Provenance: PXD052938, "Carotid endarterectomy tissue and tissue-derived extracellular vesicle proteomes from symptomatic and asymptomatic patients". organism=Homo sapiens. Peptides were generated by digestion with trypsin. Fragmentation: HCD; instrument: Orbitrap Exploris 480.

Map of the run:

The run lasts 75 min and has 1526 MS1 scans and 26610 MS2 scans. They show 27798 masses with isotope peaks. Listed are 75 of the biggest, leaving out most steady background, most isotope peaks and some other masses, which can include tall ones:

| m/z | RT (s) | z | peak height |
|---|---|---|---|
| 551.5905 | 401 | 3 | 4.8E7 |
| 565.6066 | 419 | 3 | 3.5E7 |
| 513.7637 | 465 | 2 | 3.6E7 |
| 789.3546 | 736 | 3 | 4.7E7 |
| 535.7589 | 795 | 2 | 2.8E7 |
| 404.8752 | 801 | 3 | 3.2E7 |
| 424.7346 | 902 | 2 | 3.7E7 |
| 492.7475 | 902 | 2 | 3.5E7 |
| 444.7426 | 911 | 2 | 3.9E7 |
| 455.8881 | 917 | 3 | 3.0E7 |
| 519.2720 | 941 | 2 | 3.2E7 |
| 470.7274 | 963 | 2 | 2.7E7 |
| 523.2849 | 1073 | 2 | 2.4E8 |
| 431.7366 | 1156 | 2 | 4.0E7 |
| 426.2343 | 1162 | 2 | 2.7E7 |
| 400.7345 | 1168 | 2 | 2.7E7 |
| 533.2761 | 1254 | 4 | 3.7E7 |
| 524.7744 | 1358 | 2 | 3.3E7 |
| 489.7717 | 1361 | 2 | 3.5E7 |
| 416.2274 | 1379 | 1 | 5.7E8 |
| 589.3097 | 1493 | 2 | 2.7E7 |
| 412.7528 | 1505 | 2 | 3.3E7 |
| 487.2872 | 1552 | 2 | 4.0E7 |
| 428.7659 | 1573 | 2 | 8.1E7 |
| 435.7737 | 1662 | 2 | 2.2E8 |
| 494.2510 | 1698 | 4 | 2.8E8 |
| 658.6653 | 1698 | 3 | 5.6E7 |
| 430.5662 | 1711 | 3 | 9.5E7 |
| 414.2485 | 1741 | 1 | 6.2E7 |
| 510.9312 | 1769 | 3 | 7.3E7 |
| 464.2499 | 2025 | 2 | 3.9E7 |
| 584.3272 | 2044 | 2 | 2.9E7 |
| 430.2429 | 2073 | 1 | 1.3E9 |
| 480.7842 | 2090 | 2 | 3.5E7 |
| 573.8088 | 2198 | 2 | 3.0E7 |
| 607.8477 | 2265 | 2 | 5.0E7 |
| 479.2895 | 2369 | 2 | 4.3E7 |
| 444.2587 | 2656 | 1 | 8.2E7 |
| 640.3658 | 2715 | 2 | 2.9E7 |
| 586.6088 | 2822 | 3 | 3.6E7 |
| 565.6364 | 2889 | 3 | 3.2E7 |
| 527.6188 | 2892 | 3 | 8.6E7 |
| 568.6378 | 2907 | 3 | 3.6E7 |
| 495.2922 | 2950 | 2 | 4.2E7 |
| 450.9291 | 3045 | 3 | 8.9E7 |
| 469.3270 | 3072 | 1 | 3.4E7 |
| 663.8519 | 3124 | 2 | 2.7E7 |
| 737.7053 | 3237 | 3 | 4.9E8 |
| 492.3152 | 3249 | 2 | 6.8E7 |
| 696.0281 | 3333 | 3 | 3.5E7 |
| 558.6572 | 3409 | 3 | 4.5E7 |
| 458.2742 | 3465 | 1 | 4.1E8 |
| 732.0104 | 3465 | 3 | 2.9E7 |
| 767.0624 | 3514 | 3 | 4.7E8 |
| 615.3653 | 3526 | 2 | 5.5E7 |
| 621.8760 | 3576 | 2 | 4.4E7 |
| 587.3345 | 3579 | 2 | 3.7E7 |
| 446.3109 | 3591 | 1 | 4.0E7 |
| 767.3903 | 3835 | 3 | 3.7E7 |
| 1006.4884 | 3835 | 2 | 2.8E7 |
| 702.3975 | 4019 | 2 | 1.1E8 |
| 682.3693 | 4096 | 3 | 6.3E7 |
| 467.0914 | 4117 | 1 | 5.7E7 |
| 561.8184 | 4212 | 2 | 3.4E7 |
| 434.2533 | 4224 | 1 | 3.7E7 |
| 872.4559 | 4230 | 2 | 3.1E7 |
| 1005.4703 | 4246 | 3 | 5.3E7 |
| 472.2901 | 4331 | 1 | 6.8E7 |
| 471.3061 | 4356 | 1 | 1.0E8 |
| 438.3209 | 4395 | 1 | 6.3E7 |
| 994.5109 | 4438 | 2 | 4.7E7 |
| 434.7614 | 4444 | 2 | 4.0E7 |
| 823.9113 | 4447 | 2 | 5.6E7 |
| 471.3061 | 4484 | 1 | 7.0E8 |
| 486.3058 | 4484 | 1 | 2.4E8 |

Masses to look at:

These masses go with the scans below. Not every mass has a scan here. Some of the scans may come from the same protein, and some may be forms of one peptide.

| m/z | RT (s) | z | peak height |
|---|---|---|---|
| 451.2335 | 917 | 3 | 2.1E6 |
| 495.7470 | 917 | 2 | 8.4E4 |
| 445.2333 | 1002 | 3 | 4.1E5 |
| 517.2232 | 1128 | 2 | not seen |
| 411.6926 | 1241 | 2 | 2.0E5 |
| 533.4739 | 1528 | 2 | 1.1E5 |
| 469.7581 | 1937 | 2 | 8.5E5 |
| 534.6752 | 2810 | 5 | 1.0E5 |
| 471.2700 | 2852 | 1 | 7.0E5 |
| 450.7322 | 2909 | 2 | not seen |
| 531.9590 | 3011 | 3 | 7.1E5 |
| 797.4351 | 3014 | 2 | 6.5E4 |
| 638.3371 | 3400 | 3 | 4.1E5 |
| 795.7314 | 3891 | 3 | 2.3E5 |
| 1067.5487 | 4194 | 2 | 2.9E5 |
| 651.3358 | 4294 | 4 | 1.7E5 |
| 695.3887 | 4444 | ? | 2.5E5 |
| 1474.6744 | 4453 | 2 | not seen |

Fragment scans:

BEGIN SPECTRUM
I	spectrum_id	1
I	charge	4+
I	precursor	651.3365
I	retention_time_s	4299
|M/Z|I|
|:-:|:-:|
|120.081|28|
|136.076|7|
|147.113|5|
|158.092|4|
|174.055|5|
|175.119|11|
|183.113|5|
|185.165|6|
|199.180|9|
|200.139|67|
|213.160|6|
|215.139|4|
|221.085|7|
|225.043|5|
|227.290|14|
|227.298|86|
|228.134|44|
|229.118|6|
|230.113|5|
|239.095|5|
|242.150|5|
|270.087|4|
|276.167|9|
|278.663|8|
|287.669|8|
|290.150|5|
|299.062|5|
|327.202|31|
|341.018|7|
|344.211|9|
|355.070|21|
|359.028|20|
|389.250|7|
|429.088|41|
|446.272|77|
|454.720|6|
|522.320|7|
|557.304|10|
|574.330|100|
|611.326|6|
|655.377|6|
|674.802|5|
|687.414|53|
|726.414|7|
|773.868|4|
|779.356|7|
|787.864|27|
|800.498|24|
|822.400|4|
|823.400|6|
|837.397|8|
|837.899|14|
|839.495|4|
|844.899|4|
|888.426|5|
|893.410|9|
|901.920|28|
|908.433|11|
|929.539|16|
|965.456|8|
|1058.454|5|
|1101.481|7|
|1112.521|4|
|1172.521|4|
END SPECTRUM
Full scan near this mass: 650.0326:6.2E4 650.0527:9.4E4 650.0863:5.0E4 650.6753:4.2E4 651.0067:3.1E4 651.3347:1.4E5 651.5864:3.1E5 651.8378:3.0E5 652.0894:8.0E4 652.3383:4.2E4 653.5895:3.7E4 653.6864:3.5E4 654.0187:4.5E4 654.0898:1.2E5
Peak identities:
175.119	y1 +R
276.167	y2 +T
389.250	y3 +L
446.272	y4 +G
574.330	y5 +Q
287.669	y5++
687.414	y6 +I
344.211	y6++
800.498	y7 +I
929.539	y8 +E
228.134	b2 +NL
327.202	b3 +V
787.864	b14++
837.397	b15++ +V
901.920	b16++ +E
158.092	y1-NH3
557.304	y5-NH3
278.663	y5-H2O++
779.356	b14-NH3++
893.410	b16-NH3++
200.139	a2
185.165	internal-LV-CO
213.160	internal-LV
215.139	internal-LT
229.118	internal-EV
242.150	internal-IQ
290.150	internal-VW(kyn)
136.076	Y immonium
837.899	b15++ isotope
Candidate sequences:
  NLVW(kyn)NAGALHYSDEVEIIQGLTR (favoured)

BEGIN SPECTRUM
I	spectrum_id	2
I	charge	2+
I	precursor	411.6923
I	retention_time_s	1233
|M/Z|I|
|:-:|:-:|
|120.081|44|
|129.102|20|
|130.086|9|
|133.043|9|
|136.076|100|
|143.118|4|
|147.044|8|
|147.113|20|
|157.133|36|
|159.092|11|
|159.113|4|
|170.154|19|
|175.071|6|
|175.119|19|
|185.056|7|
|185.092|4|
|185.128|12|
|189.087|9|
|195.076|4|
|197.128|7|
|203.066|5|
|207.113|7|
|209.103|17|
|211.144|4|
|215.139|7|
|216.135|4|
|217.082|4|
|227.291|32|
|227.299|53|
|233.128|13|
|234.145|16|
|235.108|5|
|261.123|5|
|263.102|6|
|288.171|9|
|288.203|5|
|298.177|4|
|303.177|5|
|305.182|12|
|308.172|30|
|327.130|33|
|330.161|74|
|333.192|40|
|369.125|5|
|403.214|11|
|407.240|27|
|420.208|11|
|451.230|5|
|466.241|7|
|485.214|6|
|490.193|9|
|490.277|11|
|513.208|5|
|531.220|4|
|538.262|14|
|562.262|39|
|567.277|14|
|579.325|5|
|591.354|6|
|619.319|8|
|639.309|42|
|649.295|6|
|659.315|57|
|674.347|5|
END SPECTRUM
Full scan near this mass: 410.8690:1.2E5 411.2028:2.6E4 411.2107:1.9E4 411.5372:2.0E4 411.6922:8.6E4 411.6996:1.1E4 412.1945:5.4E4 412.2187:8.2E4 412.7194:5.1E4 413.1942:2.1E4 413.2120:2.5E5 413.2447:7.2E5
Peak identities:
147.113	y1 +K
333.192	y2 +W
562.262	y5 +GGD
659.315	y6 +P
330.161	y6++
261.123	b2 +YP
490.193	b5 +GGD
129.102	y1-H2O
130.086	y1-NH3
233.128	a2
327.130	internal-PGGD
513.208	internal-PGGDW
136.076	Y immonium
159.092	W immonium
Candidate sequences:
  YPGGDWK (favoured)

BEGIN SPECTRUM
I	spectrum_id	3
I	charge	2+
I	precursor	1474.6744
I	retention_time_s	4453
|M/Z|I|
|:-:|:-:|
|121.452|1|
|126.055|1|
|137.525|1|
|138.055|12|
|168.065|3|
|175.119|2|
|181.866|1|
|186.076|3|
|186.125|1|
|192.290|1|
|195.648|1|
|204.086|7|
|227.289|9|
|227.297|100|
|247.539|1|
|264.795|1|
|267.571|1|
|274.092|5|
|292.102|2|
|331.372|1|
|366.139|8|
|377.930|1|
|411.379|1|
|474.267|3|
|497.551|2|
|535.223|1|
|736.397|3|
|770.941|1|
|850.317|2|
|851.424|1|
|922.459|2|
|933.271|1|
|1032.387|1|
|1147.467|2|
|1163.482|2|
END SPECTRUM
Peak identities:
175.119	y1 +R
474.267	y4 +GIE
736.397	y6 +YV
851.424	y7 +D
922.459	y8 +A
850.317	b8
1163.482	b11 +AEL
1032.387	b10-H2O
Candidate sequences:
  NEGEGAYEAELFVM(ox)IPEEADYVGIER picked at isotope +2 (favoured)
  NEGEGAYEAELFVMIP(ox)EEADYVGIER picked at isotope +2 (outside chance)
The doubt is over which residue is modified.

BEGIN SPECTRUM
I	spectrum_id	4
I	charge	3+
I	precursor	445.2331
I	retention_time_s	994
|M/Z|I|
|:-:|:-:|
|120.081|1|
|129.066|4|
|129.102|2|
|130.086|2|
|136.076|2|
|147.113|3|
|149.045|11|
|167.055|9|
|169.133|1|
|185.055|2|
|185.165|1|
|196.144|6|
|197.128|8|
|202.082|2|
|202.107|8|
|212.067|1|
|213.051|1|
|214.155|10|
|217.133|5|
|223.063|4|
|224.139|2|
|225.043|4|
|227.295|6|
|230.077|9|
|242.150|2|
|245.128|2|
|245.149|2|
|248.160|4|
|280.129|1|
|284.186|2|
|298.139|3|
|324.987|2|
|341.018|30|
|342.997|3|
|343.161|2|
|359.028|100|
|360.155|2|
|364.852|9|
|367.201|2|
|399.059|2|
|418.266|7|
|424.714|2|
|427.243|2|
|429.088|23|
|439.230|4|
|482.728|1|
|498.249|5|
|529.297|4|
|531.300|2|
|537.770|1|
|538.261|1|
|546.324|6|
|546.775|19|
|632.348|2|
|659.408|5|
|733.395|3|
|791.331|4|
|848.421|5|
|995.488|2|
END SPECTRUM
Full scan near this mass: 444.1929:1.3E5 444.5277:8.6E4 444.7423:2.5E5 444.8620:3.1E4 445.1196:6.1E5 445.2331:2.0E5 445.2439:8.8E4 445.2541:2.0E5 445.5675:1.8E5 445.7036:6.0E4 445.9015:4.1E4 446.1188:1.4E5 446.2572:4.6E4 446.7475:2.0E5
Peak identities:
147.113	y1 +K
531.300	y4 +NNR
632.348	y5 +T
733.395	y6 +T
367.201	y6++
848.421	y7 +D
424.714	y7++
995.488	y8 +F
498.249	y8++
546.775	y9++ +P
364.852	y9+++
242.150	b2 +QI
129.102	y1-H2O
130.086	y1-NH3
537.770	y9-H2O++
538.261	y9-NH3++
224.139	b2-H2O
214.155	a2
439.230	p-H2O+++
120.081	F immonium
Candidate sequences:
  QIPFDTTNNRK (secure)

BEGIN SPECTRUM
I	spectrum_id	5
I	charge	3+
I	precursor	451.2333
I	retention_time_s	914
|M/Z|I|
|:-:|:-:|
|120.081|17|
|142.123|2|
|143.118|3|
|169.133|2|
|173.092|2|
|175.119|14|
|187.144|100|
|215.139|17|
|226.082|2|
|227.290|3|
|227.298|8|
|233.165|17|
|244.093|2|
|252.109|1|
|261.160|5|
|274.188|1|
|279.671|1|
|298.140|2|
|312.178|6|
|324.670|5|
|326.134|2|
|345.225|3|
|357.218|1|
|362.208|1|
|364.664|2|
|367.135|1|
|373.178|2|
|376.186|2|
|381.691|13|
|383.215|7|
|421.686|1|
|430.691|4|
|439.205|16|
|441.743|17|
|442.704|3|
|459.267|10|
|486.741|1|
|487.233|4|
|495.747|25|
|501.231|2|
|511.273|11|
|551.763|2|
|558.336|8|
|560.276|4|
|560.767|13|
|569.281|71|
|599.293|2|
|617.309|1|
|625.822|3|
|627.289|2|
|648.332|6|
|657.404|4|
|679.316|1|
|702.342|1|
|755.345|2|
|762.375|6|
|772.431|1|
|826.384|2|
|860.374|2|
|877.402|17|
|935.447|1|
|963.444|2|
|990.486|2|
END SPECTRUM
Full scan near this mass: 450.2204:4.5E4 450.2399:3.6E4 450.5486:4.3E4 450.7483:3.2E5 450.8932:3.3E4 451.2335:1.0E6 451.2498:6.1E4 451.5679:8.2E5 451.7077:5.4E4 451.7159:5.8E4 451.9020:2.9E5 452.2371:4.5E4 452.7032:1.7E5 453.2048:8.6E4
Peak identities:
175.119	y1 +R
312.178	y2 +H
383.215	y3 +A
511.273	y4 +Q
648.332	y5 +H
324.670	y5++
762.375	y6 +N
381.691	y6++
877.402	y7 +D
439.205	y7++
990.486	y8 +L
495.747	y8++
569.281	y9++ +F
625.822	y10++ +L
215.139	b2 +TL
362.208	b3 +F
373.178	y6-NH3++
860.374	y7-NH3
430.691	y7-NH3++
486.741	y8-H2O++
487.233	y8-NH3++
560.276	y9-H2O++
560.767	y9-NH3++
617.309	y10-NH3++
187.144	a2
233.165	internal-LF-CO
252.109	internal-NH
261.160	internal-LF
367.135	internal-DNH
376.186	internal-FLD
120.081	F immonium
Candidate sequences:
  TLFLDNHQAHR (secure)
Probably co-isolated: QDVVNAVR, 2+, precursor 450.75. Ions: b2 244.093, y2 274.188, y3 345.225, y4 459.267, y5 558.336, y6 657.404, y7 772.431

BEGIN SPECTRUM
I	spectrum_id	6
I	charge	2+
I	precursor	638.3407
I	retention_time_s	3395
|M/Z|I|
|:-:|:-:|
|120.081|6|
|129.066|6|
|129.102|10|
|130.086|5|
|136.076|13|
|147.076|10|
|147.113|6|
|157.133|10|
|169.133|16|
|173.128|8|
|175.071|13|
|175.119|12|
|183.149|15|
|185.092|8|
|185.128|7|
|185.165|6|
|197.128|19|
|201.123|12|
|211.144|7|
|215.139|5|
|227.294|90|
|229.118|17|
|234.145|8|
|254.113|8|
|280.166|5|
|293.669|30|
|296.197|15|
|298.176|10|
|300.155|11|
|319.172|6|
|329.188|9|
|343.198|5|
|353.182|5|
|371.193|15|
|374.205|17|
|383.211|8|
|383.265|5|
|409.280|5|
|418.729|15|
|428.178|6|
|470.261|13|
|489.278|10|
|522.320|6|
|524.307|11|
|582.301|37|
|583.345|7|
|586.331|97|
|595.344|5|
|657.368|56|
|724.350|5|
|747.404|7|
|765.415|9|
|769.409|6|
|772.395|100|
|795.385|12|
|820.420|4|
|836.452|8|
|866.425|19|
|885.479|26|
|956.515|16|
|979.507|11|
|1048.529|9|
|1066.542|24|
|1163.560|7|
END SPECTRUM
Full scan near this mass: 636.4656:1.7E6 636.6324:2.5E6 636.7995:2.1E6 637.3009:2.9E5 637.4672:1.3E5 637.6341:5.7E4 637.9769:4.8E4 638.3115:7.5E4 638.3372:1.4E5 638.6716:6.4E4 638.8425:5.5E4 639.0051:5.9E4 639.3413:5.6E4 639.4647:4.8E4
Peak identities: no assignments
Candidate sequences: no peptide assigned
A peptide near this m/z would explain some peaks: SSPVVIDASTAIDAPSNLR, 3+, precursor 638.34. Ions: b2 175.071, y1 175.119, b4 371.193, b5 470.261, y4 489.278, b6 583.345, y5 586.331, y6 657.368, b8 769.409, y7 772.395, y8 885.479, y9 956.515

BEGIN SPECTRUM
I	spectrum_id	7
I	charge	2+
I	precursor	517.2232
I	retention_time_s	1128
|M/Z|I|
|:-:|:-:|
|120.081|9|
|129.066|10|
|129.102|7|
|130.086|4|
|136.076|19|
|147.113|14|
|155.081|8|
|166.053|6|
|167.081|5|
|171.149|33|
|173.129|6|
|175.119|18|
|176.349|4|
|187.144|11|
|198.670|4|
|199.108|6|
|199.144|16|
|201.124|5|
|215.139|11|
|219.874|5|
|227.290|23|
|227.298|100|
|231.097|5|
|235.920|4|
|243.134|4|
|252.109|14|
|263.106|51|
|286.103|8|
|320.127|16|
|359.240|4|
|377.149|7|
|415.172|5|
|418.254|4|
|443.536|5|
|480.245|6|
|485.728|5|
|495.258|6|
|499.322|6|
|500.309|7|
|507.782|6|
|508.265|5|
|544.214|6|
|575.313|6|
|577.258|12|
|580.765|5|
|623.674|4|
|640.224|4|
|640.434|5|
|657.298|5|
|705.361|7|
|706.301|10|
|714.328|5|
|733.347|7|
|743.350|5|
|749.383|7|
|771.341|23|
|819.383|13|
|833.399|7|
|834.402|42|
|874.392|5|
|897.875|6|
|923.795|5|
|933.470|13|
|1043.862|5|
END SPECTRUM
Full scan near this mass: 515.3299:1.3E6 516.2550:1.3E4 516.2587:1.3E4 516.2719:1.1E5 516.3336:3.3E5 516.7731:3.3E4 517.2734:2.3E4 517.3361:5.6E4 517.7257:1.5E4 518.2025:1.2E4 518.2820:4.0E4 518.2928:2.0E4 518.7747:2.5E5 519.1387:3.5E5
Peak identities:
166.053	y1 +M(ox)
263.106	y2 +P
320.127	y3 +G
377.149	y4 +G
252.109	b2 +HN
415.172	b3 +Y
544.214	b4 +E
657.298	b5 +L
771.341	b7 +GG
199.108	y2-CH4SO
743.350	a7
136.076	Y immonium
Candidate sequences:
  HNYELGGPM(ox) (secure)

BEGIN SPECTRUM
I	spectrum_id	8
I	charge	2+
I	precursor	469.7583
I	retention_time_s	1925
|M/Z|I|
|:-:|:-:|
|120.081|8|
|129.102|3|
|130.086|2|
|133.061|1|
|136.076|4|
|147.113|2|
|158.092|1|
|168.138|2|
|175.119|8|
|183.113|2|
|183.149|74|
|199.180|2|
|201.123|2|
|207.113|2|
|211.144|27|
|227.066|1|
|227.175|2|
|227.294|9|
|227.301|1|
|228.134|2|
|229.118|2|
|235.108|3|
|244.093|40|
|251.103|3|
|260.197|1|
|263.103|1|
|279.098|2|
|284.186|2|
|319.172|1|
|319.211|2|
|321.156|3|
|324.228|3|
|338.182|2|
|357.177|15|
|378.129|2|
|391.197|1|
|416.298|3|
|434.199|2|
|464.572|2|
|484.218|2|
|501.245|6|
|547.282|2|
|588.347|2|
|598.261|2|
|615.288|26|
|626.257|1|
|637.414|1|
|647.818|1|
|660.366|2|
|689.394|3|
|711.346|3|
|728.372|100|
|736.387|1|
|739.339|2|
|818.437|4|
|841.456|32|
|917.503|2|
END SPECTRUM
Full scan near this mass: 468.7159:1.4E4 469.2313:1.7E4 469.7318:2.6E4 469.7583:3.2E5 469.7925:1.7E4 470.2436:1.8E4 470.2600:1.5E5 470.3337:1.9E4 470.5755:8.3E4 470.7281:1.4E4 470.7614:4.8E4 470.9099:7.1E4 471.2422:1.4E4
Peak identities:
175.119	y1 +R
338.182	y2 +Y
501.245	y3 +Y
615.288	y4 +N
728.372	y5 +L
841.456	y6 +I
211.144	b2 +PI
324.228	b3 +L
158.092	y1-NH3
321.156	y2-NH3
484.218	y3-NH3
598.261	y4-NH3
711.346	y5-NH3
183.149	a2
199.180	internal-IL-CO
227.175	internal-IL
228.134	internal-LN
391.197	internal-LNY
136.076	Y immonium
Candidate sequences:
  PILNYYR (secure)

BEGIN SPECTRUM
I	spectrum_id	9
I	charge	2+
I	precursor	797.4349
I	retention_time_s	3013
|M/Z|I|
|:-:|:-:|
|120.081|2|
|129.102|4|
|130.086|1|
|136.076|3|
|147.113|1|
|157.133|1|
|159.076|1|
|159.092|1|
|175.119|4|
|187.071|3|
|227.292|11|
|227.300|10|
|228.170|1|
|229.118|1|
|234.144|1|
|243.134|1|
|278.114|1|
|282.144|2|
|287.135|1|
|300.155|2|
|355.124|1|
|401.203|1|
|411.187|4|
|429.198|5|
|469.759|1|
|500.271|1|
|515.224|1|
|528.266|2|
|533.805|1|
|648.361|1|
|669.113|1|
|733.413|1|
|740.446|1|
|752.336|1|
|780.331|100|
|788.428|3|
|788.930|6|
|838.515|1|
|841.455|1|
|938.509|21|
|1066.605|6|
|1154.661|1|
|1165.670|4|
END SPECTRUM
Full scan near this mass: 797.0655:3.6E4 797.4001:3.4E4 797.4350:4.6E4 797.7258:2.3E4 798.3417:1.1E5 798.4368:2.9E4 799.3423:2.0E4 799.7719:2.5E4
Peak identities:
175.119	y1 +R
841.455	y6
938.509	y7 +P
469.759	y7++
1066.605	y8 +K
533.805	y8++
1165.670	y9 +V
187.071	b2 +EG
300.155	b3 +L
429.198	b4 +E
528.266	b5 +V
282.144	b3-H2O
411.187	b4-H2O
159.076	a2
401.203	a4
500.271	a5
788.428	p-H2O++
136.076	Y immonium
788.930	p-H2O++ isotope
Candidate sequences:
  EGLEVKPILNYYR (secure)

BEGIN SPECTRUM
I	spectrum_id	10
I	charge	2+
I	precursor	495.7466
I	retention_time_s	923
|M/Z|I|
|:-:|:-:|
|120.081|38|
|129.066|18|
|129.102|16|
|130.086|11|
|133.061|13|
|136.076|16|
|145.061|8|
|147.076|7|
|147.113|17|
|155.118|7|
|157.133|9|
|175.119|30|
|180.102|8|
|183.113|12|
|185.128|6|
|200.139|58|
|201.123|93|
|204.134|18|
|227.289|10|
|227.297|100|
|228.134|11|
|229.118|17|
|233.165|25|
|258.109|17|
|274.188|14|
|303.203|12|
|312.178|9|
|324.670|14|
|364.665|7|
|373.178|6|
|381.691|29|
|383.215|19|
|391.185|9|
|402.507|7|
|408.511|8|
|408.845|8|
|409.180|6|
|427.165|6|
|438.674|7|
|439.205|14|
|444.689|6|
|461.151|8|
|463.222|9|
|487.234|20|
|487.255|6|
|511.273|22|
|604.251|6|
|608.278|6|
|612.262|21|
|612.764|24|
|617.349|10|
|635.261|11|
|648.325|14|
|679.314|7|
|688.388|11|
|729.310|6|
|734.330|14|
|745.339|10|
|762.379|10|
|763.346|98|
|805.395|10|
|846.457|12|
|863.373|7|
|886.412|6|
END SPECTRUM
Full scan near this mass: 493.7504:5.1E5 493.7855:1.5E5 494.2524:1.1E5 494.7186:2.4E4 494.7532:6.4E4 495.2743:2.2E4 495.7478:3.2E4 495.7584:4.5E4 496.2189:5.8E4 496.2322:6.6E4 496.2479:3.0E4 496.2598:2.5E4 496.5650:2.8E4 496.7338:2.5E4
Against scan 5, the neutral mass is about 361.20 Da lighter. The two peak together, so the shorter may have broken off the longer in the ion source. The peaks in common include scan 5's y1, y2, y3, y4, y5++, y6, y6++ and y7++.
Peak identities:
175.119	y1 +R
312.178	y2 +H
383.215	y3 +A
511.273	y4 +Q
324.670	y5++ +H
762.379	y6 +N
381.691	y6++
439.205	y7++ +D
229.118	b2 +LD
608.278	b5 +NHQ
679.314	b6 +A
373.178	y6-NH3++
201.123	a2
487.234	p-NH3++
Candidate sequences:
  LDNHQAHR (secure)

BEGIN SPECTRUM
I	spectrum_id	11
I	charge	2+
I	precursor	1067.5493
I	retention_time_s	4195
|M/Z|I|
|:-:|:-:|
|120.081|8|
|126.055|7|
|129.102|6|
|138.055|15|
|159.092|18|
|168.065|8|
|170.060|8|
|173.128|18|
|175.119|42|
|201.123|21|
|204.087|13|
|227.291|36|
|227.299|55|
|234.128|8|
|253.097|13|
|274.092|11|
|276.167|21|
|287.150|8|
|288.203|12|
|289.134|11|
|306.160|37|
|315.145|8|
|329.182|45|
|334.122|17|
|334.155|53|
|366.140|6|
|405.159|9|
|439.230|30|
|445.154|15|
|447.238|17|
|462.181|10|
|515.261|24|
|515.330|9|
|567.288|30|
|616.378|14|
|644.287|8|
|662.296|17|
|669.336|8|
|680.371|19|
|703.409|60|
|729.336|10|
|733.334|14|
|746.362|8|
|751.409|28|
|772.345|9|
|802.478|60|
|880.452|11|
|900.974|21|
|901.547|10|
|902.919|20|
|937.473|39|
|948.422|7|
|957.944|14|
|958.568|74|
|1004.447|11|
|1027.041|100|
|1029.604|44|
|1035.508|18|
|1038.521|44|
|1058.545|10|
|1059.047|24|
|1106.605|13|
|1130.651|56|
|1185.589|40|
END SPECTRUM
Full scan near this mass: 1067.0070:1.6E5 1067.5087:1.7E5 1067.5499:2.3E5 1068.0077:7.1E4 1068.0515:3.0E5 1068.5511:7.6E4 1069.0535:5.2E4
Peak identities:
175.119	y1 +R
288.203	y2 +I
515.330	y4 +NL
616.378	y5 +T
703.409	y6 +S
802.478	y7 +V
901.547	y8 +V
958.568	y9 +G
1029.604	y10 +A
1130.651	y11 +T
900.974	y17++
334.155	b2 +WF
447.238	b3 +L
746.362	b6 +NGQ
1004.447	b8 +EE
729.336	b6-NH3
306.160	a2
1058.545	p-H2O++
120.081	F immonium
159.092	W immonium
1059.047	p-H2O++ isotope
Candidate sequences:
  WFLNGQEETAGVVSTNLIR (secure)
Probably co-isolated: SLQWM(ox)AGGTFTGEALQYTR, 2+, precursor 1067.01. Ions: b2 201.123, y2 276.167, b3 329.182, y3 439.230, b4 515.261, y4 567.288, b5 662.296, y5 680.371, b6 733.334, y6 751.409, y7 880.452, y8 937.473, b9 948.422, y9 1038.521, y10 1185.589

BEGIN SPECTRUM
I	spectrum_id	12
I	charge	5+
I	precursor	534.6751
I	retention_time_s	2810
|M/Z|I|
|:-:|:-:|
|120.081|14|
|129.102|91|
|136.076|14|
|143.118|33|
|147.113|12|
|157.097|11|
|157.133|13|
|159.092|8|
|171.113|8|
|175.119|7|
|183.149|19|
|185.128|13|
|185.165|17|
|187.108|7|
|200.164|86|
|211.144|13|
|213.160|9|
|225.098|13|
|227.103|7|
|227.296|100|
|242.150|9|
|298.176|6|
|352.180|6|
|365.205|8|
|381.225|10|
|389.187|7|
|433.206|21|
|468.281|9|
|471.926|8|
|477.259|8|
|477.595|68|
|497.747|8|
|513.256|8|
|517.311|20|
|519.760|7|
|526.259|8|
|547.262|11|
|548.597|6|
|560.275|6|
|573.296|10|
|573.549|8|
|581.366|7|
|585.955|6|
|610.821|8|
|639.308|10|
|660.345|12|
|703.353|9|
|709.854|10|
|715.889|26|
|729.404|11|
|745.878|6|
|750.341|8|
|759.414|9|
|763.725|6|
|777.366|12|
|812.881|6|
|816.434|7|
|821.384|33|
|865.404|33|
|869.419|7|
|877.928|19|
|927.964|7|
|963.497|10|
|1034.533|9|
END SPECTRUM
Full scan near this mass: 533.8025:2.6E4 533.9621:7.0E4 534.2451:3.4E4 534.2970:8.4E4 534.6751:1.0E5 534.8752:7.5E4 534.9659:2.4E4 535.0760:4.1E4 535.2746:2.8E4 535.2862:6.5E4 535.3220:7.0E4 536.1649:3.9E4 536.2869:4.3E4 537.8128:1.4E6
Peak identities:
147.113	y1 +K
381.225	y3 +PH
639.308	y5 +EE
865.404	y7 +PE
433.206	y7++
821.384	y13++
877.928	y14++ +L
157.097	b2 +GV
703.353	b7
352.180	b7++
816.434	b8 +I
750.341	y6-H2O
869.419	y14-NH3++
129.102	a2
777.366	internal-PIHNWE
159.092	W immonium
Candidate sequences:
  GVSHPPQIVLPIHNWEPEEEPHK (probable)

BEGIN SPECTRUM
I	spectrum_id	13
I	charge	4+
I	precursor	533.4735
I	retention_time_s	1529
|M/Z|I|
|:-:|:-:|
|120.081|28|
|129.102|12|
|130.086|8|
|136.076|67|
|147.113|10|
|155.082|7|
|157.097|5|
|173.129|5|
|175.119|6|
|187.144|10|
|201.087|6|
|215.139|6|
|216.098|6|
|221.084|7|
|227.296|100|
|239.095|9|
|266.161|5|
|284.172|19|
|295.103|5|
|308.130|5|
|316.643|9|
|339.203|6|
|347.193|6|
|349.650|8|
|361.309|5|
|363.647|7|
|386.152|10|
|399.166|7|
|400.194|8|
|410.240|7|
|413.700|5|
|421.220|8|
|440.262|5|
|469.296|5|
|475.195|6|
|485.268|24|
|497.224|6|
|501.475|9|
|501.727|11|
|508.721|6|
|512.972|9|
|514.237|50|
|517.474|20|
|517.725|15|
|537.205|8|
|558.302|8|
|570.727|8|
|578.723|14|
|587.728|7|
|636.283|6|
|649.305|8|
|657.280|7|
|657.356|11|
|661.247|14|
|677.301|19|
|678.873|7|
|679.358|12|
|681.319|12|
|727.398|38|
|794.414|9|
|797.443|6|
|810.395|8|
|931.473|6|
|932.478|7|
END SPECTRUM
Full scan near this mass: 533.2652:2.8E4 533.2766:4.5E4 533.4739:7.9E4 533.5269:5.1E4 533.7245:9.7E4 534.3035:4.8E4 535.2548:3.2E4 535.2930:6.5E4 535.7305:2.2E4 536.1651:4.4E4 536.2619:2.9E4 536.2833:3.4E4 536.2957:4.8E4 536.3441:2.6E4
Peak identities:
147.113	y1 +K
284.172	y2 +H
679.358	y5 +FTF
810.395	y6 +M
537.205	b9++
587.728	b10++ +T
661.247	b11++ +M(ox)
129.102	y1-H2O
130.086	y1-NH3
266.161	y2-H2O
578.723	b10-H2O++
157.097	a2
517.474	p-CH4SO++++
120.081	F immonium
517.725	p-CH4SO++++ isotope
Candidate sequences:
  PSQMEHAM(diox)ETM(ox)MFTFHK (outside chance)
  PSQM(diox)EHAMETM(ox)MFTFHK (outside chance)
The doubt is over which residue is modified.

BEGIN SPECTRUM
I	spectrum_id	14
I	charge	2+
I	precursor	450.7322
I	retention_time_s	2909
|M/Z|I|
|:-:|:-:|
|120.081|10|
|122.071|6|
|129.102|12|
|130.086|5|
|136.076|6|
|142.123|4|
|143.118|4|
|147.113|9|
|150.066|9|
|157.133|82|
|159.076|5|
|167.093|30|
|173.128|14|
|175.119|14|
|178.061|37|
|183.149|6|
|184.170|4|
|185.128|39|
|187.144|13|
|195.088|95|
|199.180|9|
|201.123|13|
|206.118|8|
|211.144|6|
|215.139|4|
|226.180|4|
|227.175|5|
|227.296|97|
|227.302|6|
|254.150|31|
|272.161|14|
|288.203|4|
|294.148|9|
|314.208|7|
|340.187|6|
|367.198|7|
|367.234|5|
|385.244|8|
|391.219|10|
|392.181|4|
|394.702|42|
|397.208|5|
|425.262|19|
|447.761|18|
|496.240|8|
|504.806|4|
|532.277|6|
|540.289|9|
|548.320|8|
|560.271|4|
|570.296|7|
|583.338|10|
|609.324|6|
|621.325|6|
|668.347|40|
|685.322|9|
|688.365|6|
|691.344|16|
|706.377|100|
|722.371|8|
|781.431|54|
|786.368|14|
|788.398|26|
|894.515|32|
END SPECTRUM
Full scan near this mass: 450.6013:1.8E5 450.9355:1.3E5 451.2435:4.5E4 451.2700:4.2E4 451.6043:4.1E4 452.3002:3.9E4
Peak identities:
147.113	y1 +K
367.198	y3 +GY
496.240	y4 +E
609.324	y5 +L
706.377	y6 +P
195.088	b2 +GH
129.102	y1-H2O
130.086	y1-NH3
688.365	y6-H2O
167.093	a2
340.187	internal-PLE
397.208	internal-PLEG
560.271	internal-PLEGY
136.076	Y immonium
Candidate sequences:
  GHPLEGYK (secure)

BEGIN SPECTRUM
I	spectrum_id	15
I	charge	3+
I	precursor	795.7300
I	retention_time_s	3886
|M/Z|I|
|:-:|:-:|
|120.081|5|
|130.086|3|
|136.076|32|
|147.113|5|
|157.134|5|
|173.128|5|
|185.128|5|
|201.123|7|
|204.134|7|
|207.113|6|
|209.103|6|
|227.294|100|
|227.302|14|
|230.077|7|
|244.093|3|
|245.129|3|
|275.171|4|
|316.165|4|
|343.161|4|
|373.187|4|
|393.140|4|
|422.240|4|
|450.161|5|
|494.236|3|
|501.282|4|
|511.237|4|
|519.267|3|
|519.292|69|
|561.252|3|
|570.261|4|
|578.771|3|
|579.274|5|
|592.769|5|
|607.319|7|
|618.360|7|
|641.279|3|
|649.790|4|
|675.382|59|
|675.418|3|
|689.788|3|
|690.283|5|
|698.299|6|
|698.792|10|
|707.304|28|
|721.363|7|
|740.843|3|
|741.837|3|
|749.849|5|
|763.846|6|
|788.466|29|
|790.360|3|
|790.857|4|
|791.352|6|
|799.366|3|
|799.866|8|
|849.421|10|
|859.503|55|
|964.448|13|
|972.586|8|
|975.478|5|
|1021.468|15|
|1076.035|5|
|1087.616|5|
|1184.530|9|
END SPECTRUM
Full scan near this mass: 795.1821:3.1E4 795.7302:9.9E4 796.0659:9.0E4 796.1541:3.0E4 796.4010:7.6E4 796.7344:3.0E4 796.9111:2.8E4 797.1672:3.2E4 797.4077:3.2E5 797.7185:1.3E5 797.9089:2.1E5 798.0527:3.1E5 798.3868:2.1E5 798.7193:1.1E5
Peak identities:
147.113	y1 +K
204.134	y2 +G
275.171	y3 +A
422.240	y4 +F
519.292	y5 +P
618.360	y6 +V
675.382	y7 +G
788.466	y8 +I
859.503	y9 +A
972.586	y10 +I
1087.616	y11 +D
209.103	b2 +AH
494.236	b5 +LGD
607.319	b6 +L
721.363	b7 +N
849.421	b8 +Q
964.448	b9 +D
1021.468	b10 +G
511.237	b10++
1184.530	b11 +Y
592.769	b11++
649.790	b12++ +N
707.304	b13++ +D
763.846	b14++ +I
799.366	b15++ +A
130.086	y1-NH3
641.279	b12-NH3++
698.299	b13-H2O++
698.792	b13-NH3++
790.360	b15-H2O++
790.857	b15-NH3++
157.134	internal-IA-CO
185.128	internal-IA
230.077	internal-ND
244.093	internal-QD
245.129	internal-PF
316.165	internal-PFA
343.161	internal-DLN
373.187	internal-PFAG
393.140	internal-YND
450.161	internal-DGYN
120.081	F immonium
136.076	Y immonium
791.352	b15-NH3++ isotope
Candidate sequences:
  AHLGDLNQDGYNDIAIGVPFAGK (secure)

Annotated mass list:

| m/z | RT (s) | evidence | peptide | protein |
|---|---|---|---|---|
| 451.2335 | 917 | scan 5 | TLFLDNHQAHR | ITGA8 |
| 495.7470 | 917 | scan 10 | LDNHQAHR | ITGA8 |
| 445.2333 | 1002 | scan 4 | QIPFDTTNNRK | ITGA8 |
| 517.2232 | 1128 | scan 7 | HNYELGGPM(ox) | HLA-DPB1 |
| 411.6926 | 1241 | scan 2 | YPGGDWK (uncertain) | MYOF, if the peptide is right |
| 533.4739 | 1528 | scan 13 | PSQMEHAM(diox)ETM(ox)MFTFHK (only a guess) | S100A10, if the peptide is right |
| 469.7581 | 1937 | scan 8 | PILNYYR | ITGA8 |
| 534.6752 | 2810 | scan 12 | GVSHPPQIVLPIHNWEPEEEPHK | ITGA8 |
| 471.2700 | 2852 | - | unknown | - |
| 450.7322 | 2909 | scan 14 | GHPLEGYK | COL6A1 |
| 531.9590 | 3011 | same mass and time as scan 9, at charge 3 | EGLEVKPILNYYR | ITGA8 |
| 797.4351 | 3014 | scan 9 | EGLEVKPILNYYR | ITGA8 |
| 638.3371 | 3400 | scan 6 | unknown | - |
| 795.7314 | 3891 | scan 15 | AHLGDLNQDGYNDIAIGVPFAGK | ITGA8 |
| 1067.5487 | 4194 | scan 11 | WFLNGQEETAGVVSTNLIR | HLA-DPB1 |
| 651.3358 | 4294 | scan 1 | NLVW(kyn)NAGALHYSDEVEIIQGLTR (uncertain) | COL6A1, if the peptide is right |
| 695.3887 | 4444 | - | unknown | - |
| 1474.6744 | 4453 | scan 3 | NEGEGAYEAELFVM(ox)IPEEADYVGIER picked at isotope +2 (site uncertain) | ITGA8 |

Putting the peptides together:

- Scans 3, 4, 5, 8, 9, 10, 12 and 15: 8 peptides of Integrin alpha-8 (ITGA8, P53708). These scans cover residues 108-118, 391-413, 556-566, 615-627, 678-703 and 791-813 of its 1063 residues.
- Scans 7 and 11: 2 peptides of HLA class II histocompatibility antigen, DP beta 1 chain (HLA-DPB1, P04440). These scans cover residues 108-116 and 158-176 of its 258 residues.